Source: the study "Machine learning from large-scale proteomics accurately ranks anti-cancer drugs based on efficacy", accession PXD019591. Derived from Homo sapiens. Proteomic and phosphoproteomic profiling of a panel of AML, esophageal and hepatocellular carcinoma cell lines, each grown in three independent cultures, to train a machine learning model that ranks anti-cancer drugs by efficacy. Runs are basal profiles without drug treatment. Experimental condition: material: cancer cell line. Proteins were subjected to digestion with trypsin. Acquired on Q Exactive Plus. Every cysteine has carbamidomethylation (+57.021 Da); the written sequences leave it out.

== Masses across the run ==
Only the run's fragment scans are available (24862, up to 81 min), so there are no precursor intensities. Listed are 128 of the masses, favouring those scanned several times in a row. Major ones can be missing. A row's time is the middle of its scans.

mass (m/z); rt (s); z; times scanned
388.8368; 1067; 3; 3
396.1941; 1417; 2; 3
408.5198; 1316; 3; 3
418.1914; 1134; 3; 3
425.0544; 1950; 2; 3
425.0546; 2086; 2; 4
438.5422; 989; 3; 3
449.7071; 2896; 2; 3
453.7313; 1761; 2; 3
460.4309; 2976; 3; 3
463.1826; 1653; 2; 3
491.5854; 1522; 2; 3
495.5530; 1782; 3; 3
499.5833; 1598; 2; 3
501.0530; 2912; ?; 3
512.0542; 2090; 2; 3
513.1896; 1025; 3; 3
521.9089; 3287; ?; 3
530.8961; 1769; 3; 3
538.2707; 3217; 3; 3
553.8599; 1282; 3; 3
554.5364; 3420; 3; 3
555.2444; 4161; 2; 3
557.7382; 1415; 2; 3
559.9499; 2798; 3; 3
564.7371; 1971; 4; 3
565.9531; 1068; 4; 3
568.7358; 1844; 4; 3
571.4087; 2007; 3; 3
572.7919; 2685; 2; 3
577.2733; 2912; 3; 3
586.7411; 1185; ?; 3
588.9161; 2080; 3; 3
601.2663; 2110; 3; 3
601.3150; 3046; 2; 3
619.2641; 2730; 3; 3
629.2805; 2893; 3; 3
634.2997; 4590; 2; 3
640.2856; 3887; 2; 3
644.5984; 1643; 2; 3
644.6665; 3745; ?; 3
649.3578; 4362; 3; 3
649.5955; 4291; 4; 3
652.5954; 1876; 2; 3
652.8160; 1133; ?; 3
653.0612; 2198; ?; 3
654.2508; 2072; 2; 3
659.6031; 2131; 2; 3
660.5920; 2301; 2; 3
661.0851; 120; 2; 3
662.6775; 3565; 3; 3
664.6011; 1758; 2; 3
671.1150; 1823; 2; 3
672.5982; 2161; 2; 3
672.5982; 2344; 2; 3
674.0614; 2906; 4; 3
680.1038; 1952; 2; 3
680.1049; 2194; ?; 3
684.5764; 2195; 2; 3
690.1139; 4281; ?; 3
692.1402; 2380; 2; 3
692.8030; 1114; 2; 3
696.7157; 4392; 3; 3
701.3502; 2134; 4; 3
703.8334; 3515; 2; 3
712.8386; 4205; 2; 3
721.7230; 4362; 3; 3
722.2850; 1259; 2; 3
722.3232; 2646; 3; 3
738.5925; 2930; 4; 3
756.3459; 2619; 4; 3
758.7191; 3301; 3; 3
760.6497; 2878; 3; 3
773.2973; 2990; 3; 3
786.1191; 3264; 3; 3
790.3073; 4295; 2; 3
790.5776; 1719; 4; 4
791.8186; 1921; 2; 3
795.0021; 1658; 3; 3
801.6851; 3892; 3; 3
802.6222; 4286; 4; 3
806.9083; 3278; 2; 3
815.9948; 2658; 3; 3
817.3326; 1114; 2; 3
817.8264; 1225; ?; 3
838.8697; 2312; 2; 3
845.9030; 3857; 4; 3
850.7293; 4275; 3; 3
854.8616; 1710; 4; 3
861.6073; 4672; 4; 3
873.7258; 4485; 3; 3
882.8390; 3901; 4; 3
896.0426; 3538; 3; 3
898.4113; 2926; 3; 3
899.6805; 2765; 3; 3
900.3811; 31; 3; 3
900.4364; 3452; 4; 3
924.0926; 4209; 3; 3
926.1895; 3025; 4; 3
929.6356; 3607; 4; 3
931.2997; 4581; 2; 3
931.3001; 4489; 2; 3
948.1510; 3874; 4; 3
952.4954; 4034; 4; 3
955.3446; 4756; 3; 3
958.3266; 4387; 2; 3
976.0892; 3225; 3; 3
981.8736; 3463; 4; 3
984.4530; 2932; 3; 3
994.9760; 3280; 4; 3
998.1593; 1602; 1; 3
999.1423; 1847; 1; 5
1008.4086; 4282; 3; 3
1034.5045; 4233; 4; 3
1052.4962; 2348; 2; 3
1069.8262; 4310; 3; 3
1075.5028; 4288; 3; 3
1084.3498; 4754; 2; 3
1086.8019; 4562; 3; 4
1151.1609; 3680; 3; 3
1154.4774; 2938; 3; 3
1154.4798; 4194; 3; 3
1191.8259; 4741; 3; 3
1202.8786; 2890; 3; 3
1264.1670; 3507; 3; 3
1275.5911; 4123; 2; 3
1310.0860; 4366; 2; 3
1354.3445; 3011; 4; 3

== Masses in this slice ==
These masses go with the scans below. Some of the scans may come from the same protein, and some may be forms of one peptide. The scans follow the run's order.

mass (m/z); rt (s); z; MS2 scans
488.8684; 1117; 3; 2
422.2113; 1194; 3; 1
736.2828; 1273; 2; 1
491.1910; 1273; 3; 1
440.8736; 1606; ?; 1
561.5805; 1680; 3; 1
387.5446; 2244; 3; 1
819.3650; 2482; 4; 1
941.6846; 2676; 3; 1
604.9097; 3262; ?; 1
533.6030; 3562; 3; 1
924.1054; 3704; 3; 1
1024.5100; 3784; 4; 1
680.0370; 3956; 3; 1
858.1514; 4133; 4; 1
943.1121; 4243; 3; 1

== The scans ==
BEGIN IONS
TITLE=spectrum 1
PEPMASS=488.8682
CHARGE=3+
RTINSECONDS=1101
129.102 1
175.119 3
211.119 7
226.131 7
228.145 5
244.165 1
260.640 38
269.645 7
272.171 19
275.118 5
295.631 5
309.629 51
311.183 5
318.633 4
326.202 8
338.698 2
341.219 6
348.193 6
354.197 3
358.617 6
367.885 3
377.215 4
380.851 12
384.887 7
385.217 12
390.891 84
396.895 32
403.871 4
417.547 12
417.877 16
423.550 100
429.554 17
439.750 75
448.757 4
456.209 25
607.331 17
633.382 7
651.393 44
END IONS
Peak assignments: 244.165 -> y2 +PK, 341.219 -> y3 +P, 651.393 -> y6 +PGR, 326.202 -> y6++, 129.102 -> y1-H2O, 226.131 -> b2-H3PO4, 275.118 -> b4-H3PO4++, 358.617 -> b5-H3PO4++, 456.209 -> parent-H3PO4+++
Top candidate: S(+79.97)RS(+79.97)RS(+79.97)PGRPPK (confidence 0.90)

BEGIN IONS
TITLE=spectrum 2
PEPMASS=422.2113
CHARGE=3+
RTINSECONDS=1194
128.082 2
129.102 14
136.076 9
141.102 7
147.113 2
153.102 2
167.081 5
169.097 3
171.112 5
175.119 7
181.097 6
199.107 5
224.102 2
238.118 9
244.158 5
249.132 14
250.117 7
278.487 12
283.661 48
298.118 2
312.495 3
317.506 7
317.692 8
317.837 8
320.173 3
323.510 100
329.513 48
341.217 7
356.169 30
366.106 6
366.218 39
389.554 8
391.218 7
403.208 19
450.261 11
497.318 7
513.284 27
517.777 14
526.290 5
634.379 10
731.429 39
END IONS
Peak assignments: 147.113 -> y1 +K, 341.217 -> y3 +PP, 171.112 -> y3++, 497.318 -> y4 +R, 634.379 -> y5 +H, 317.692 -> y5++, 731.429 -> y6 +P, 366.218 -> y6++, 450.261 -> y8++ +PA, 199.107 -> b2 +PT, 366.106 -> b3 +S(+79.97), 129.102 -> y1-H2O, 181.097 -> b2-H2O, 389.554 -> parent-H3PO4+++, 391.218 -> internal PHR, 403.208 -> internal PAPH
Top candidate: PTS(+79.97)PAPHRPPK (confidence 0.95)

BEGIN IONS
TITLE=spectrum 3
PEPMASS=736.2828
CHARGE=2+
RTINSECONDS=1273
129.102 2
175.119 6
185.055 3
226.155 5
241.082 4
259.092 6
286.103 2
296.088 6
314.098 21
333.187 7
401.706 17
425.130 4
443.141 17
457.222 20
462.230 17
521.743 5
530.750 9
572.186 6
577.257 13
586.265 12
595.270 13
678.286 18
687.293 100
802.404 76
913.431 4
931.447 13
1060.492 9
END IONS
Peak assignments: 175.119 -> y1 +R, 333.187 -> y3 +SA, 462.230 -> y4 +E, 577.257 -> y5 +D, 802.404 -> y7 +PK, 401.706 -> y7++, 931.447 -> y8 +E, 1060.492 -> y9 +E, 530.750 -> y9++, 595.270 -> y10++ +E, 913.431 -> y8-H2O, 457.222 -> y8-H2O++, 521.743 -> y9-H2O++, 586.265 -> y10-H2O++, 185.055 -> b2-H3PO4, 314.098 -> b3-H3PO4, 443.141 -> b4-H3PO4, 572.186 -> b5-H3PO4, 687.293 -> parent-H3PO4++, 226.155 -> internal PK, 241.082 -> internal EE-H2O, 259.092 -> internal EE
Top candidate: S(+79.97)DEEEPKDESAR (confidence 0.99)

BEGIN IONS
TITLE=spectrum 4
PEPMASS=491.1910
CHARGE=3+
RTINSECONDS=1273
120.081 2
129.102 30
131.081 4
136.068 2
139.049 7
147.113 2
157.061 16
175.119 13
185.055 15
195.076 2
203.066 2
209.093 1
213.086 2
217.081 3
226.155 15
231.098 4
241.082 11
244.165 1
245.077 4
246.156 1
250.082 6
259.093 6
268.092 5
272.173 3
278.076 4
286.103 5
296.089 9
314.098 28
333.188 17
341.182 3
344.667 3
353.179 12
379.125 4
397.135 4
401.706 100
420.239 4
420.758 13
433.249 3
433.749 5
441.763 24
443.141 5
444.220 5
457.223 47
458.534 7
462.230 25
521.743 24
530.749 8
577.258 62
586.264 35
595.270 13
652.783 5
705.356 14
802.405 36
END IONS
Same neutral mass as scan 3, in a different charge state and at about the same time. Recurring here: scan 3's y1, y3, y4, y5, y7, y7++, y9++ and y10++.
Peak assignments: 175.119 -> y1 +R, 246.156 -> y2 +A, 333.188 -> y3 +S, 462.230 -> y4 +E, 577.258 -> y5 +D, 705.356 -> y6 +K, 353.179 -> y6++, 802.405 -> y7 +P, 401.706 -> y7++, 530.749 -> y9++ +EE, 595.270 -> y10++ +E, 652.783 -> y11++ +D, 444.220 -> y4-H2O, 344.667 -> y6-NH3++, 457.223 -> y8-H2O++, 521.743 -> y9-H2O++, 586.264 -> y10-H2O++, 185.055 -> b2-H3PO4, 314.098 -> b3-H3PO4, 443.141 -> b4-H3PO4, 458.534 -> parent-H3PO4+++, 217.081 -> internal ES, 226.155 -> internal PK, 231.098 -> internal EE-CO, 241.082 -> internal EE-H2O, 245.077 -> internal DE, 259.093 -> internal EE, 341.182 -> internal PKD
Top candidate: S(+79.97)DEEEPKDESAR (confidence 0.99)

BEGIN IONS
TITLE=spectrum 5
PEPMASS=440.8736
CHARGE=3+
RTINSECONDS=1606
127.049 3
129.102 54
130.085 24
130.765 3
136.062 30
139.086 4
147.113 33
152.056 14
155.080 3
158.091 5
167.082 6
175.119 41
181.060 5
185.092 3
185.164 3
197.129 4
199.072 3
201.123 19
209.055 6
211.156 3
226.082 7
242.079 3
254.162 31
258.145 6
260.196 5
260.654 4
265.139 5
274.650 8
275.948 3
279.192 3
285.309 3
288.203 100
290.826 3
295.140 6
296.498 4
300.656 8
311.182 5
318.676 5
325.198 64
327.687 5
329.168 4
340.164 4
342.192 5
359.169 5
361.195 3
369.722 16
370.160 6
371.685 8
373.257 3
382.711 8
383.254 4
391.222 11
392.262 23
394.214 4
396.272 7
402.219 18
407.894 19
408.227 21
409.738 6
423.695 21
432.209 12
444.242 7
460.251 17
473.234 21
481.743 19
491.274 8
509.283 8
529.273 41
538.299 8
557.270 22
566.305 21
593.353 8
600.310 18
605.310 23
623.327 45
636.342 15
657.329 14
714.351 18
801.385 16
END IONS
Peak assignments: 175.119 -> y1 +R, 288.203 -> y2 +L, 460.251 -> y4 +GD, 254.162 -> b2 +RP, 325.198 -> b3 +A, 509.283 -> b5 +PS, 566.305 -> b6 +G, 623.327 -> b7 +G, 158.091 -> y1-NH3, 529.273 -> y5-H3PO4, 265.139 -> y5-H3PO4++, 600.310 -> y6-H3PO4, 300.656 -> y6-H3PO4++, 657.329 -> y7-H3PO4, 329.168 -> y7-H3PO4++, 714.351 -> y8-H3PO4, 801.385 -> y9-H3PO4, 491.274 -> b5-H2O, 274.650 -> b6-H2O++, 605.310 -> b7-H2O, 167.082 -> internal PS-H2O, 185.092 -> internal PS
Top candidate: RPAPSGGAS(+79.97)GDLR (confidence 0.99)

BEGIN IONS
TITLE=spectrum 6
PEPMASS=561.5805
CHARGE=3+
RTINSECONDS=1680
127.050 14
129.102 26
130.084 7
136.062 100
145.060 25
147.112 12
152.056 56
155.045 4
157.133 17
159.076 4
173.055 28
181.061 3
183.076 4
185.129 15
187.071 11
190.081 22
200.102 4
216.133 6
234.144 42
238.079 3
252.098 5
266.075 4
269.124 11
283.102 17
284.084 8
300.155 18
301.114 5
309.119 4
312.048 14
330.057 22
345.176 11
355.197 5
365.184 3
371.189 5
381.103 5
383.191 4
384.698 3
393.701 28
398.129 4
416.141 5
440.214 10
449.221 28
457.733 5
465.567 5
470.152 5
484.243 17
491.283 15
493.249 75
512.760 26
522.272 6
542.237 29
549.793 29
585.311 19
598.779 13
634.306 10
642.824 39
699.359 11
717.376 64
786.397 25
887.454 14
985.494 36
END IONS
Peak assignments: 147.112 -> y1 +K, 234.144 -> y2 +S, 491.283 -> y4 +KE, 717.376 -> y6 +PE, 542.237 -> y9++ +AQS(+79.97), 598.779 -> y10++ +I, 173.055 -> b2 +DG, 301.114 -> b3 +Q, 416.141 -> b4 +D, 129.102 -> y1-H2O, 130.084 -> y1-NH3, 216.133 -> y2-H2O, 345.176 -> y3-H2O, 699.359 -> y6-H2O, 786.397 -> y7-H3PO4, 393.701 -> y7-H3PO4++, 457.733 -> y8-H3PO4++, 985.494 -> y9-H3PO4, 493.249 -> y9-H3PO4++, 549.793 -> y10-H3PO4++, 585.311 -> y11-H3PO4++, 642.824 -> y12-H3PO4++, 155.045 -> b2-H2O, 283.102 -> b3-H2O, 284.084 -> b3-NH3, 398.129 -> b4-H2O, 470.152 -> b5-NH3, 145.060 -> a2, 157.133 -> internal AI-CO, 159.076 -> internal DA-CO, 185.129 -> internal AI, 187.071 -> internal DA, 200.102 -> internal AQ, 300.155 -> internal DAI, 355.197 -> internal PEK
Top candidate: DGQDAIAQS(+79.97)PEKESK (confidence 0.99)

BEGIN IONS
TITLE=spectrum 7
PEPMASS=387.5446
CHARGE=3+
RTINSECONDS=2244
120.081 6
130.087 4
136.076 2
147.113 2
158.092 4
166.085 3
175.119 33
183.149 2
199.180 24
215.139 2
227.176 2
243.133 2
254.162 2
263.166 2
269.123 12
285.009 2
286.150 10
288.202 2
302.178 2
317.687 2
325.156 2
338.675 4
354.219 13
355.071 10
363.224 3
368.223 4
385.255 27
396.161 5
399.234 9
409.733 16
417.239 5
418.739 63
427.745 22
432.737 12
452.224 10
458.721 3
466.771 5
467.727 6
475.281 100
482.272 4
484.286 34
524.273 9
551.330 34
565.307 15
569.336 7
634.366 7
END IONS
Peak assignments: 175.119 -> y1 +R, 288.202 -> y2 +I, 385.255 -> y3 +P, 325.156 -> y5++ +PS(+79.97), 467.727 -> y7++ +ER, 524.273 -> y8++ +L, 227.176 -> b2 +LL, 158.092 -> y1-NH3, 551.330 -> y5-H3PO4, 354.219 -> y6-H3PO4++, 418.739 -> y7-H3PO4++, 458.721 -> y7-H2O++, 475.281 -> y8-H3PO4++, 199.180 -> a2, 215.139 -> internal LE-CO, 243.133 -> internal LE, 254.162 -> internal RP, 286.150 -> internal ER, 399.234 -> internal LER
Top candidate: LLERPS(+79.97)PIR (confidence 0.99)

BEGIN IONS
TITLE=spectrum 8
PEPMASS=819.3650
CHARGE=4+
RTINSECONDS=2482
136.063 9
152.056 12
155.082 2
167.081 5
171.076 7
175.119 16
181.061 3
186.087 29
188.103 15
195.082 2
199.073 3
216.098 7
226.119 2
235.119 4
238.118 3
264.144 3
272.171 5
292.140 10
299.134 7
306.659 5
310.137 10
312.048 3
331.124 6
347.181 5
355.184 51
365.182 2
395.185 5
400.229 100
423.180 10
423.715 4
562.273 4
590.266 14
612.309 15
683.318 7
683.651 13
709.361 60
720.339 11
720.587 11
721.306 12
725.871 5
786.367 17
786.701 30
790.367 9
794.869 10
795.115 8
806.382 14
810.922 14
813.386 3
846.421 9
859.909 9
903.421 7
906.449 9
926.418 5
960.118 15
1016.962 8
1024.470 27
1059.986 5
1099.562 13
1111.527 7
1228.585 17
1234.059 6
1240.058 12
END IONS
Peak assignments: 175.119 -> y1 +R, 400.229 -> y3 +PQ, 612.309 -> y5 +PD, 306.659 -> y5++, 709.361 -> y6 +P, 355.184 -> y6++, 846.421 -> y7 +H, 423.715 -> y7++, 1099.562 -> y10 +GPV, 1059.986 -> y18++, 171.076 -> b2 +(+42.01)-AG, 299.134 -> b3 +Q, 590.266 -> b6 +PGH, 721.306 -> b7 +M, 1111.527 -> y21-H3PO4++, 1228.585 -> y23-H3PO4++, 562.273 -> a6, 794.869 -> parent-H3PO4++++, 155.082 -> internal PG, 186.087 -> internal GQ, 226.119 -> internal QP, 235.119 -> internal PH, 292.140 -> internal PGH, 310.137 -> internal PPD, 423.180 -> internal PGHM, 795.115 -> parent-H3PO4++++ iso1
Top candidate: (+42.01)-AGQPGHMPHGGSS(+79.97)NNLCHTLGPVHPPDPQR (confidence 0.45); or (+42.01)-AGQPGHMPHGGS(+79.97)SNNLCHTLGPVHPPDPQR (confidence 0.30); or (+42.01)-AGQPGHMPHGGSSNNLCHT(+79.97)LGPVHPPDPQR (confidence 0.15)

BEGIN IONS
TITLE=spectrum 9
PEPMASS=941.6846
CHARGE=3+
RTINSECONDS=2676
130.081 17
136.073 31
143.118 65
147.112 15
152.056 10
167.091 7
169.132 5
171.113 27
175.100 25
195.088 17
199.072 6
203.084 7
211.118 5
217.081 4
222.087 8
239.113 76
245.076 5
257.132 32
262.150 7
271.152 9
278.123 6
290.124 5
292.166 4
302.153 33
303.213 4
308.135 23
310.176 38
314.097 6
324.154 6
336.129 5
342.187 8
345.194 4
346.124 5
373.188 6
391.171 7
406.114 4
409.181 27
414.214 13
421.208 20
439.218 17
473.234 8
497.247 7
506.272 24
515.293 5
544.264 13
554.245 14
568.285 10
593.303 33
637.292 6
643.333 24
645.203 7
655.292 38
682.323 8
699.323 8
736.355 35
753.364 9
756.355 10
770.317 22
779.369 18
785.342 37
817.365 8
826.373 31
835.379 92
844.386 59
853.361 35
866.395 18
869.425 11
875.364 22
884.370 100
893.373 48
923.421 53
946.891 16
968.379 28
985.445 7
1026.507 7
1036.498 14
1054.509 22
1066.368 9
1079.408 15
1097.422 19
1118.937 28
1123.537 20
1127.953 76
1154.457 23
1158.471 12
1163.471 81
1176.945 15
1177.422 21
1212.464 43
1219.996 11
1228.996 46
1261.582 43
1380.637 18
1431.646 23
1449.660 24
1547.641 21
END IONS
Peak assignments: 147.112 -> y1 +K, 310.176 -> y2 +Y, 439.218 -> y3 +E, 554.245 -> y4 +D, 655.292 -> y5 +T, 770.317 -> y6 +D, 1066.368 -> y8 +DT(+79.97), 171.113 -> b2 +GL, 302.153 -> b3 +M, 373.188 -> b4 +A, 643.333 -> b7 +GGR, 869.425 -> b9 +PE, 1054.509 -> b11 +GQ, 292.166 -> y2-H2O, 421.208 -> y3-H2O, 853.361 -> y7-H3PO4, 968.379 -> y8-H3PO4, 1097.422 -> y9-H3PO4, 1176.945 -> y20-H3PO4++, 1036.498 -> b11-H2O, 143.118 -> a2, 345.194 -> a4, 1026.507 -> a11, 271.152 -> internal GGR, 342.187 -> internal AGGR, 346.124 -> internal TDE, 136.073 -> imm. Y
Top candidate: GLMAGGRPEGQYS(+79.97)EDEDT(+79.97)DTDEYK (confidence 0.65); or GLMAGGRPEGQY(+79.97)SEDEDT(+79.97)DTDEYK (confidence 0.30)

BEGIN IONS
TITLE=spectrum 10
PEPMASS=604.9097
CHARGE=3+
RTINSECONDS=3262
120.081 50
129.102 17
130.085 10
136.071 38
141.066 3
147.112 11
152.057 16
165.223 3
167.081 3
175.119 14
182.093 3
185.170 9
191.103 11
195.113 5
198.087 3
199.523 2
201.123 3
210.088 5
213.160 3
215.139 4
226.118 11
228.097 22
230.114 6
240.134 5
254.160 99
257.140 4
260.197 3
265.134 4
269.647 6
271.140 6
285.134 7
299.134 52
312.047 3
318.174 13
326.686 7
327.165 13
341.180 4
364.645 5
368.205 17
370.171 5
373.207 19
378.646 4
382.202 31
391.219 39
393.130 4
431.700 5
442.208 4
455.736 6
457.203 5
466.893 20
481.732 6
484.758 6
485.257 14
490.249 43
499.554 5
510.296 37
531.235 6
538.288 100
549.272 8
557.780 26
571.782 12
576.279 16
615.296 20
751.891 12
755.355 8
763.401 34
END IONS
Peak assignments: 191.103 -> y2 +TA, 254.160 -> b2 +RP, 391.219 -> b3 +H, 538.288 -> b4 +F, 269.647 -> b4++, 318.174 -> b5++ +P, 763.401 -> b6 +Q, 382.202 -> b6++, 455.736 -> b7++ +F, 230.114 -> y3-H2O, 373.207 -> b3-H2O, 490.249 -> b8-H3PO4++, 571.782 -> b9-H3PO4++, 615.296 -> b10-H3PO4++, 510.296 -> a4, 226.118 -> internal PQ, 257.140 -> internal HF-CO, 285.134 -> internal HF, 120.081 -> imm. F
Top candidate: RPHFPQFS(+79.97)YSAS(+79.97)GTA (confidence 0.90); or RPHFPQFS(+79.97)YSASGT(+79.97)A (confidence 0.05)

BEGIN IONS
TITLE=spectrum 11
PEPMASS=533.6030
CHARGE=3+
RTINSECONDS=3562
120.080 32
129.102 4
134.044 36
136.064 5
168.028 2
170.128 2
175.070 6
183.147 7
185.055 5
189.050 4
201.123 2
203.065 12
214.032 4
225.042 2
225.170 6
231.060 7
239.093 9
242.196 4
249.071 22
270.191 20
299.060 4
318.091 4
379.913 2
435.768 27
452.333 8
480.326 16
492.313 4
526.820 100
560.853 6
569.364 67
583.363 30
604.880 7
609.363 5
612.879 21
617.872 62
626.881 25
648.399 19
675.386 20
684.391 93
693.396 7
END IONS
Peak assignments: 134.044 -> y1 +D, 249.071 -> y2 +D, 270.191 -> b2 +RL, 480.326 -> b4 +PI, 435.768 -> b7++ +FSR, 492.313 -> b8++ +L, 231.060 -> y2-H2O, 318.091 -> y3-H2O, 526.820 -> b9-H3PO4++, 583.363 -> b10-H3PO4++, 626.881 -> b11-H3PO4++, 684.391 -> b12-H3PO4++, 242.196 -> a2, 452.333 -> a4, 175.070 -> internal SD-CO, 185.055 -> internal SD-H2O, 201.123 -> internal IS, 203.065 -> internal SD, 120.080 -> imm. F
Top candidate: RLPIFSRLS(+79.97)ISDD (confidence 0.98)

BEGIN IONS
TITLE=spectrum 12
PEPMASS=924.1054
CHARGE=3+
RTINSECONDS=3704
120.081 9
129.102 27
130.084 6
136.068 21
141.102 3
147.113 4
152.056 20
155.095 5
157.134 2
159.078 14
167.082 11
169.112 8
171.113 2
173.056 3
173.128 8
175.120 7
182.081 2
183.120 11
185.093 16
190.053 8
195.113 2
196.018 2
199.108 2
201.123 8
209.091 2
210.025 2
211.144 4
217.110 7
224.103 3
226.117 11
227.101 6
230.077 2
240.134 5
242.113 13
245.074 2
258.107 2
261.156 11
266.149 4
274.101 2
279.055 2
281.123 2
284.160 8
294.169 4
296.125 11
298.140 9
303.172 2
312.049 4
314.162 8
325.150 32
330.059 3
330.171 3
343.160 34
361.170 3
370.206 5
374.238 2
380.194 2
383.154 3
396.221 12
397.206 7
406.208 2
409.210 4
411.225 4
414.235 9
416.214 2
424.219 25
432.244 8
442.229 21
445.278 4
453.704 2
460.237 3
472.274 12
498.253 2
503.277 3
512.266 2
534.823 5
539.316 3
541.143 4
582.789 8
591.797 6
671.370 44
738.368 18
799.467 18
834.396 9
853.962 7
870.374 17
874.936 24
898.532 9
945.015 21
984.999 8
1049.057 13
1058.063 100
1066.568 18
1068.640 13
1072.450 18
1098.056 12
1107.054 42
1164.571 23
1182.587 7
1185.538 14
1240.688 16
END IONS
Peak assignments: 147.113 -> y1 +K, 261.156 -> y2 +N, 374.238 -> y3 +L, 445.278 -> y4 +A, 671.370 -> y6 +PE, 799.467 -> y7 +K, 898.532 -> y8 +V, 1068.640 -> y10 +GL, 534.823 -> y10++, 1240.688 -> y12 +GD, 159.078 -> b2 +TG, 361.170 -> b4 +TT, 460.237 -> b5 +V, 129.102 -> y1-H2O, 130.084 -> y1-NH3, 853.962 -> y16-H3PO4++, 1107.054 -> y20-H3PO4++, 242.113 -> b3-H2O, 343.160 -> b4-H2O, 442.229 -> b5-H2O, 432.244 -> a5, 230.077 -> internal GDG, 298.140 -> internal PEA, 411.225 -> internal PEAL, 120.081 -> imm. F
Top candidate: TGTTVPES(+79.97)IHS(+79.97)FIGDGLVKPEALNK (confidence 0.99)

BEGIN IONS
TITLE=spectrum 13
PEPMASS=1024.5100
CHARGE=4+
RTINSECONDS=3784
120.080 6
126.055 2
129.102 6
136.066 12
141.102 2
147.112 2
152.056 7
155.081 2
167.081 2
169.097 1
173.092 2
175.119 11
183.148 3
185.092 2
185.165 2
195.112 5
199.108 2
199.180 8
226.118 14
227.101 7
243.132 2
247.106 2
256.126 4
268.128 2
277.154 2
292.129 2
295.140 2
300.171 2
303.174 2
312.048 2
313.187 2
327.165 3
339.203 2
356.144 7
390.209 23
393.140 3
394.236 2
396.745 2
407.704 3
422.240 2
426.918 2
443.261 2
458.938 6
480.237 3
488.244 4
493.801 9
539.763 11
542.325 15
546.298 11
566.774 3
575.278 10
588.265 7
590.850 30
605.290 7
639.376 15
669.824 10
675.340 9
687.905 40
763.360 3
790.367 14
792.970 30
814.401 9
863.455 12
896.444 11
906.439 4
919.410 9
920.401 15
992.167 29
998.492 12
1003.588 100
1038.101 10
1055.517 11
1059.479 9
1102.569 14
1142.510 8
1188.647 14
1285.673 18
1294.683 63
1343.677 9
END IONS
Peak assignments: 175.119 -> y1 +R, 396.745 -> y7++, 493.801 -> y9++ +PP, 542.325 -> y10++ +P, 590.850 -> y11++ +P, 394.236 -> y11+++, 639.376 -> y12++ +P, 687.905 -> y13++ +P, 458.938 -> y13+++, 792.970 -> y15++ +PL, 1003.588 -> y19++, 292.129 -> b2 +QY, 605.290 -> b5 +LEA, 1038.101 -> y20-H3PO4++, 1188.647 -> y23-H3PO4++, 588.265 -> b5-NH3, 906.439 -> b8-H2O, 155.081 -> internal AT-H2O, 173.092 -> internal AT, 195.112 -> internal PP, 226.118 -> internal PQ, 243.132 -> internal LE, 277.154 -> internal YL, 422.240 -> internal PPQV, 120.080 -> imm. F
Top candidate: QYLEAFATATASGVPNGEDS(+79.97)PPQVPLPPPPPPPPRPVAR (confidence 0.85)

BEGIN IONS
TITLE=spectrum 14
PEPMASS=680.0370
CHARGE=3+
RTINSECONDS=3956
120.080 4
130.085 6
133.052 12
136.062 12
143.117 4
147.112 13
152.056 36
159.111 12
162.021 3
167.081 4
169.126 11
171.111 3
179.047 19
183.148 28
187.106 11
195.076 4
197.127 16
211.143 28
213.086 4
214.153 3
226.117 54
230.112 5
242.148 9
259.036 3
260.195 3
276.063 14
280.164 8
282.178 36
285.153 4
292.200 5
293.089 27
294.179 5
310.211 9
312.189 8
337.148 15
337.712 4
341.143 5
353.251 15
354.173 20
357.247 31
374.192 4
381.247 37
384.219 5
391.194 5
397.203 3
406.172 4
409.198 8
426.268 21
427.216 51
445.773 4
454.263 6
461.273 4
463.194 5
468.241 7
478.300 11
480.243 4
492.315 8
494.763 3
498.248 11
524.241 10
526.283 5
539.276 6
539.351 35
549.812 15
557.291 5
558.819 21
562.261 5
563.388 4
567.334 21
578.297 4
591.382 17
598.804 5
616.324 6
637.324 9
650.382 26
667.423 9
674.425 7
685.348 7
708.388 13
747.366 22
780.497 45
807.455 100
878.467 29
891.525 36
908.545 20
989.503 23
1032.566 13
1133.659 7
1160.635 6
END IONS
Peak assignments: 147.112 -> y1 +K, 260.195 -> y2 +L, 357.247 -> y3 +P, 524.241 -> y4 +S(+79.97), 637.324 -> y5 +L, 878.467 -> y7 +LQ, 616.324 -> y10++ +PQQ, 197.127 -> b2 +VP, 310.211 -> b3 +L, 381.247 -> b4 +A, 478.300 -> b5 +P, 591.382 -> b6 +I, 807.455 -> b8 +TD, 1032.566 -> b10 +PQ, 130.085 -> y1-NH3, 426.268 -> y4-H3PO4, 539.351 -> y5-H3PO4, 374.192 -> y6-H2O++, 780.497 -> y7-H3PO4, 908.545 -> y8-H3PO4, 989.503 -> y8-NH3, 494.763 -> y8-H2O++, 1133.659 -> y10-H3PO4, 567.334 -> y10-H3PO4++, 292.200 -> b3-H2O, 674.425 -> b7-H2O, 353.251 -> a4, 563.388 -> a6, 183.148 -> internal PL-CO, 211.143 -> internal PL, 213.086 -> internal DP, 214.153 -> internal QL-CO, 226.117 -> internal PQ, 242.148 -> internal QL, 282.178 -> internal PLA, 294.179 -> internal PIT-H2O, 312.189 -> internal PIT, 341.143 -> internal DPQ, 354.173 -> internal PQQ, 427.216 -> internal PITD, 492.315 -> internal PLAPI
Top candidate: VPLAPITDPQQLQLS(+79.97)PLK (confidence 0.99)

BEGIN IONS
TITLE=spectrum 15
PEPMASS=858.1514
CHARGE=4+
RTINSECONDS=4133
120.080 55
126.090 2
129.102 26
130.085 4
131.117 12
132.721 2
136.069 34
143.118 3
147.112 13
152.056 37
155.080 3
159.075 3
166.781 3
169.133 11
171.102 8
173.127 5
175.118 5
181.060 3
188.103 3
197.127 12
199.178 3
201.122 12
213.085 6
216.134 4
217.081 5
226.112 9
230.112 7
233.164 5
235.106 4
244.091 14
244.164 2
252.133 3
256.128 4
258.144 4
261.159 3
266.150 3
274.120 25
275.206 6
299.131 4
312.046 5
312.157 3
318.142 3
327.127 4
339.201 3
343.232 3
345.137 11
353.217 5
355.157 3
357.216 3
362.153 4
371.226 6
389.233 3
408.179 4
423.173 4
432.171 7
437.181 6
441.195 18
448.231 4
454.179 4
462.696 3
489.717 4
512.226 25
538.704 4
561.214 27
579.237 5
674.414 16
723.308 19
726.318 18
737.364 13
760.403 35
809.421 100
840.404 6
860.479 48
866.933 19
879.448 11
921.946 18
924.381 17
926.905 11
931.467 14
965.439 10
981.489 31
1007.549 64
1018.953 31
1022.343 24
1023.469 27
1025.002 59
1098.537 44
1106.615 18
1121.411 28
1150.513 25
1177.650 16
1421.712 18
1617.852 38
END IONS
Peak assignments: 147.112 -> y1 +K, 275.206 -> y2 +K, 674.414 -> y6, 860.479 -> y8 +GE, 1007.549 -> y9 +F, 1106.615 -> y10 +V, 1177.650 -> y11 +A, 1421.712 -> y13 +ED, 1617.852 -> y15 +PV, 809.421 -> y15++, 866.933 -> y16++ +D, 981.489 -> y18++ +TQ, 1025.002 -> y19++ +S, 1098.537 -> y20++ +F, 216.134 -> b2 +KS, 1022.343 -> b9, 1121.411 -> b10 +V, 561.214 -> b10++, 129.102 -> y1-H2O, 130.085 -> y1-NH3, 723.308 -> b7-H3PO4, 362.153 -> b7-H3PO4++, 924.381 -> b9-H3PO4, 462.696 -> b9-H3PO4++, 512.226 -> b10-H3PO4++, 159.075 -> internal TG, 169.133 -> internal PV-CO, 173.127 -> internal IS-CO, 197.127 -> internal PV, 201.122 -> internal IS, 213.085 -> internal DP, 230.112 -> internal TQ, 233.164 -> internal LF-CO, 235.106 -> internal FS, 244.091 -> internal QD, 261.159 -> internal LF, 327.127 -> internal TQD-H2O, 345.137 -> internal TQD, 432.171 -> internal STQD, 441.195 -> internal DPVE, 120.080 -> imm. F
Top candidate: KSS(+79.97)TGS(+79.97)ISNVLFSTQDPVEDAVFGEATNLKK (confidence 0.40); or KSST(+79.97)GS(+79.97)ISNVLFSTQDPVEDAVFGEATNLKK (confidence 0.15); or KSS(+79.97)T(+79.97)GSISNVLFSTQDPVEDAVFGEATNLKK (confidence 0.15); or KS(+79.97)STGS(+79.97)ISNVLFSTQDPVEDAVFGEATNLKK (confidence 0.10)

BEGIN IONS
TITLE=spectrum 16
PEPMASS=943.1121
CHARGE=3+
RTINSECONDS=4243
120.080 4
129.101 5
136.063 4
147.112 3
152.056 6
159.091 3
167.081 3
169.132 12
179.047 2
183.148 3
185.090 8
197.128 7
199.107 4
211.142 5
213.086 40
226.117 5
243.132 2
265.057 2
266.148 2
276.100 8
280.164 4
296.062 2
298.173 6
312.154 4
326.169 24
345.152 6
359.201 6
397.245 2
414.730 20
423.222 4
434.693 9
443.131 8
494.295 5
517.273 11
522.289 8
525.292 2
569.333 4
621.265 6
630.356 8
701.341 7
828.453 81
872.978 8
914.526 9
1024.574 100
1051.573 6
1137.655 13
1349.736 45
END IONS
Peak assignments: 359.201 -> y3 +PSR, 517.273 -> y5 +SA, 630.356 -> y6 +I, 828.453 -> y8 +PT, 414.730 -> y8++, 1024.574 -> y10 +PV, 1137.655 -> y11 +L, 569.333 -> y11++, 1349.736 -> y13 +PD, 296.062 -> b2 +S(+79.97)Q, 443.131 -> b3 +F, 345.152 -> b3-H3PO4, 621.265 -> b5-H3PO4, 167.081 -> internal PS-H2O, 169.132 -> internal VP-CO, 183.148 -> internal LP-CO, 185.090 -> internal PS, 197.128 -> internal VP, 199.107 -> internal PT, 211.142 -> internal LP, 213.086 -> internal PD, 280.164 -> internal VPT-H2O, 298.173 -> internal VPT, 312.154 -> internal VPD, 326.169 -> internal PDL, 423.222 -> internal PDLP, 522.289 -> internal PDLPV, 120.080 -> imm. F
Top candidate: S(+79.97)QFFEQGSSDSVVPDLPVPTISAPSR (confidence 0.90)

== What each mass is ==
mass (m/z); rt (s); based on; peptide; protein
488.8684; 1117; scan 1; S(+79.97)RS(+79.97)RS(+79.97)PGRPPK; LBR
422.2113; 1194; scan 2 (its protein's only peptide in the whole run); PTS(+79.97)PAPHRPPK; SIRT6 (rests on one peptide)
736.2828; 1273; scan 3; S(+79.97)DEEEPKDESAR; PGRMC1
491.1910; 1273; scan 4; S(+79.97)DEEEPKDESAR; PGRMC1
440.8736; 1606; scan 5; RPAPSGGAS(+79.97)GDLR; ZFP36L2
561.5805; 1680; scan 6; DGQDAIAQS(+79.97)PEKESK; SLTM
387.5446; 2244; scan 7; LLERPS(+79.97)PIR; RBM15
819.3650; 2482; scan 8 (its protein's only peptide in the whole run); (+42.01)-AGQPGHMPHGGSS(+79.97)NNLCHTLGPVHPPDPQR (site uncertain); NEK6 (rests on one peptide)
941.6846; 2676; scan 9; GLMAGGRPEGQYS(+79.97)EDEDT(+79.97)DTDEYK (site uncertain); RIC8A
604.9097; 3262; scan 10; RPHFPQFS(+79.97)YSAS(+79.97)GTA (site uncertain); AKT1
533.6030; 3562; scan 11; RLPIFSRLS(+79.97)ISDD; ZFP36L2 (or a close relative)
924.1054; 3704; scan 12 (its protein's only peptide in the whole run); TGTTVPES(+79.97)IHS(+79.97)FIGDGLVKPEALNK; MTOR (rests on one peptide)
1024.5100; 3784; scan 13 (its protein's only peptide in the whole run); QYLEAFATATASGVPNGEDS(+79.97)PPQVPLPPPPPPPPRPVAR; ZBTB7B (rests on one peptide)
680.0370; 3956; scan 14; VPLAPITDPQQLQLS(+79.97)PLK; RRM2
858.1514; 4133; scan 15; KSS(+79.97)TGS(+79.97)ISNVLFSTQDPVEDAVFGEATNLKK (only a guess); DENND4C, if the peptide is right
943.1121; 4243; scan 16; S(+79.97)QFFEQGSSDSVVPDLPVPTISAPSR; LMO7

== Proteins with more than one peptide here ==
- Scans 5 and 11: 2 peptides of mRNA decay activator protein ZFP36L2 (ZFP36L2, P47974). These scans cover residues 222-234 and 482-494 of its 494 residues. 1 of the peptides could also come from a close relative.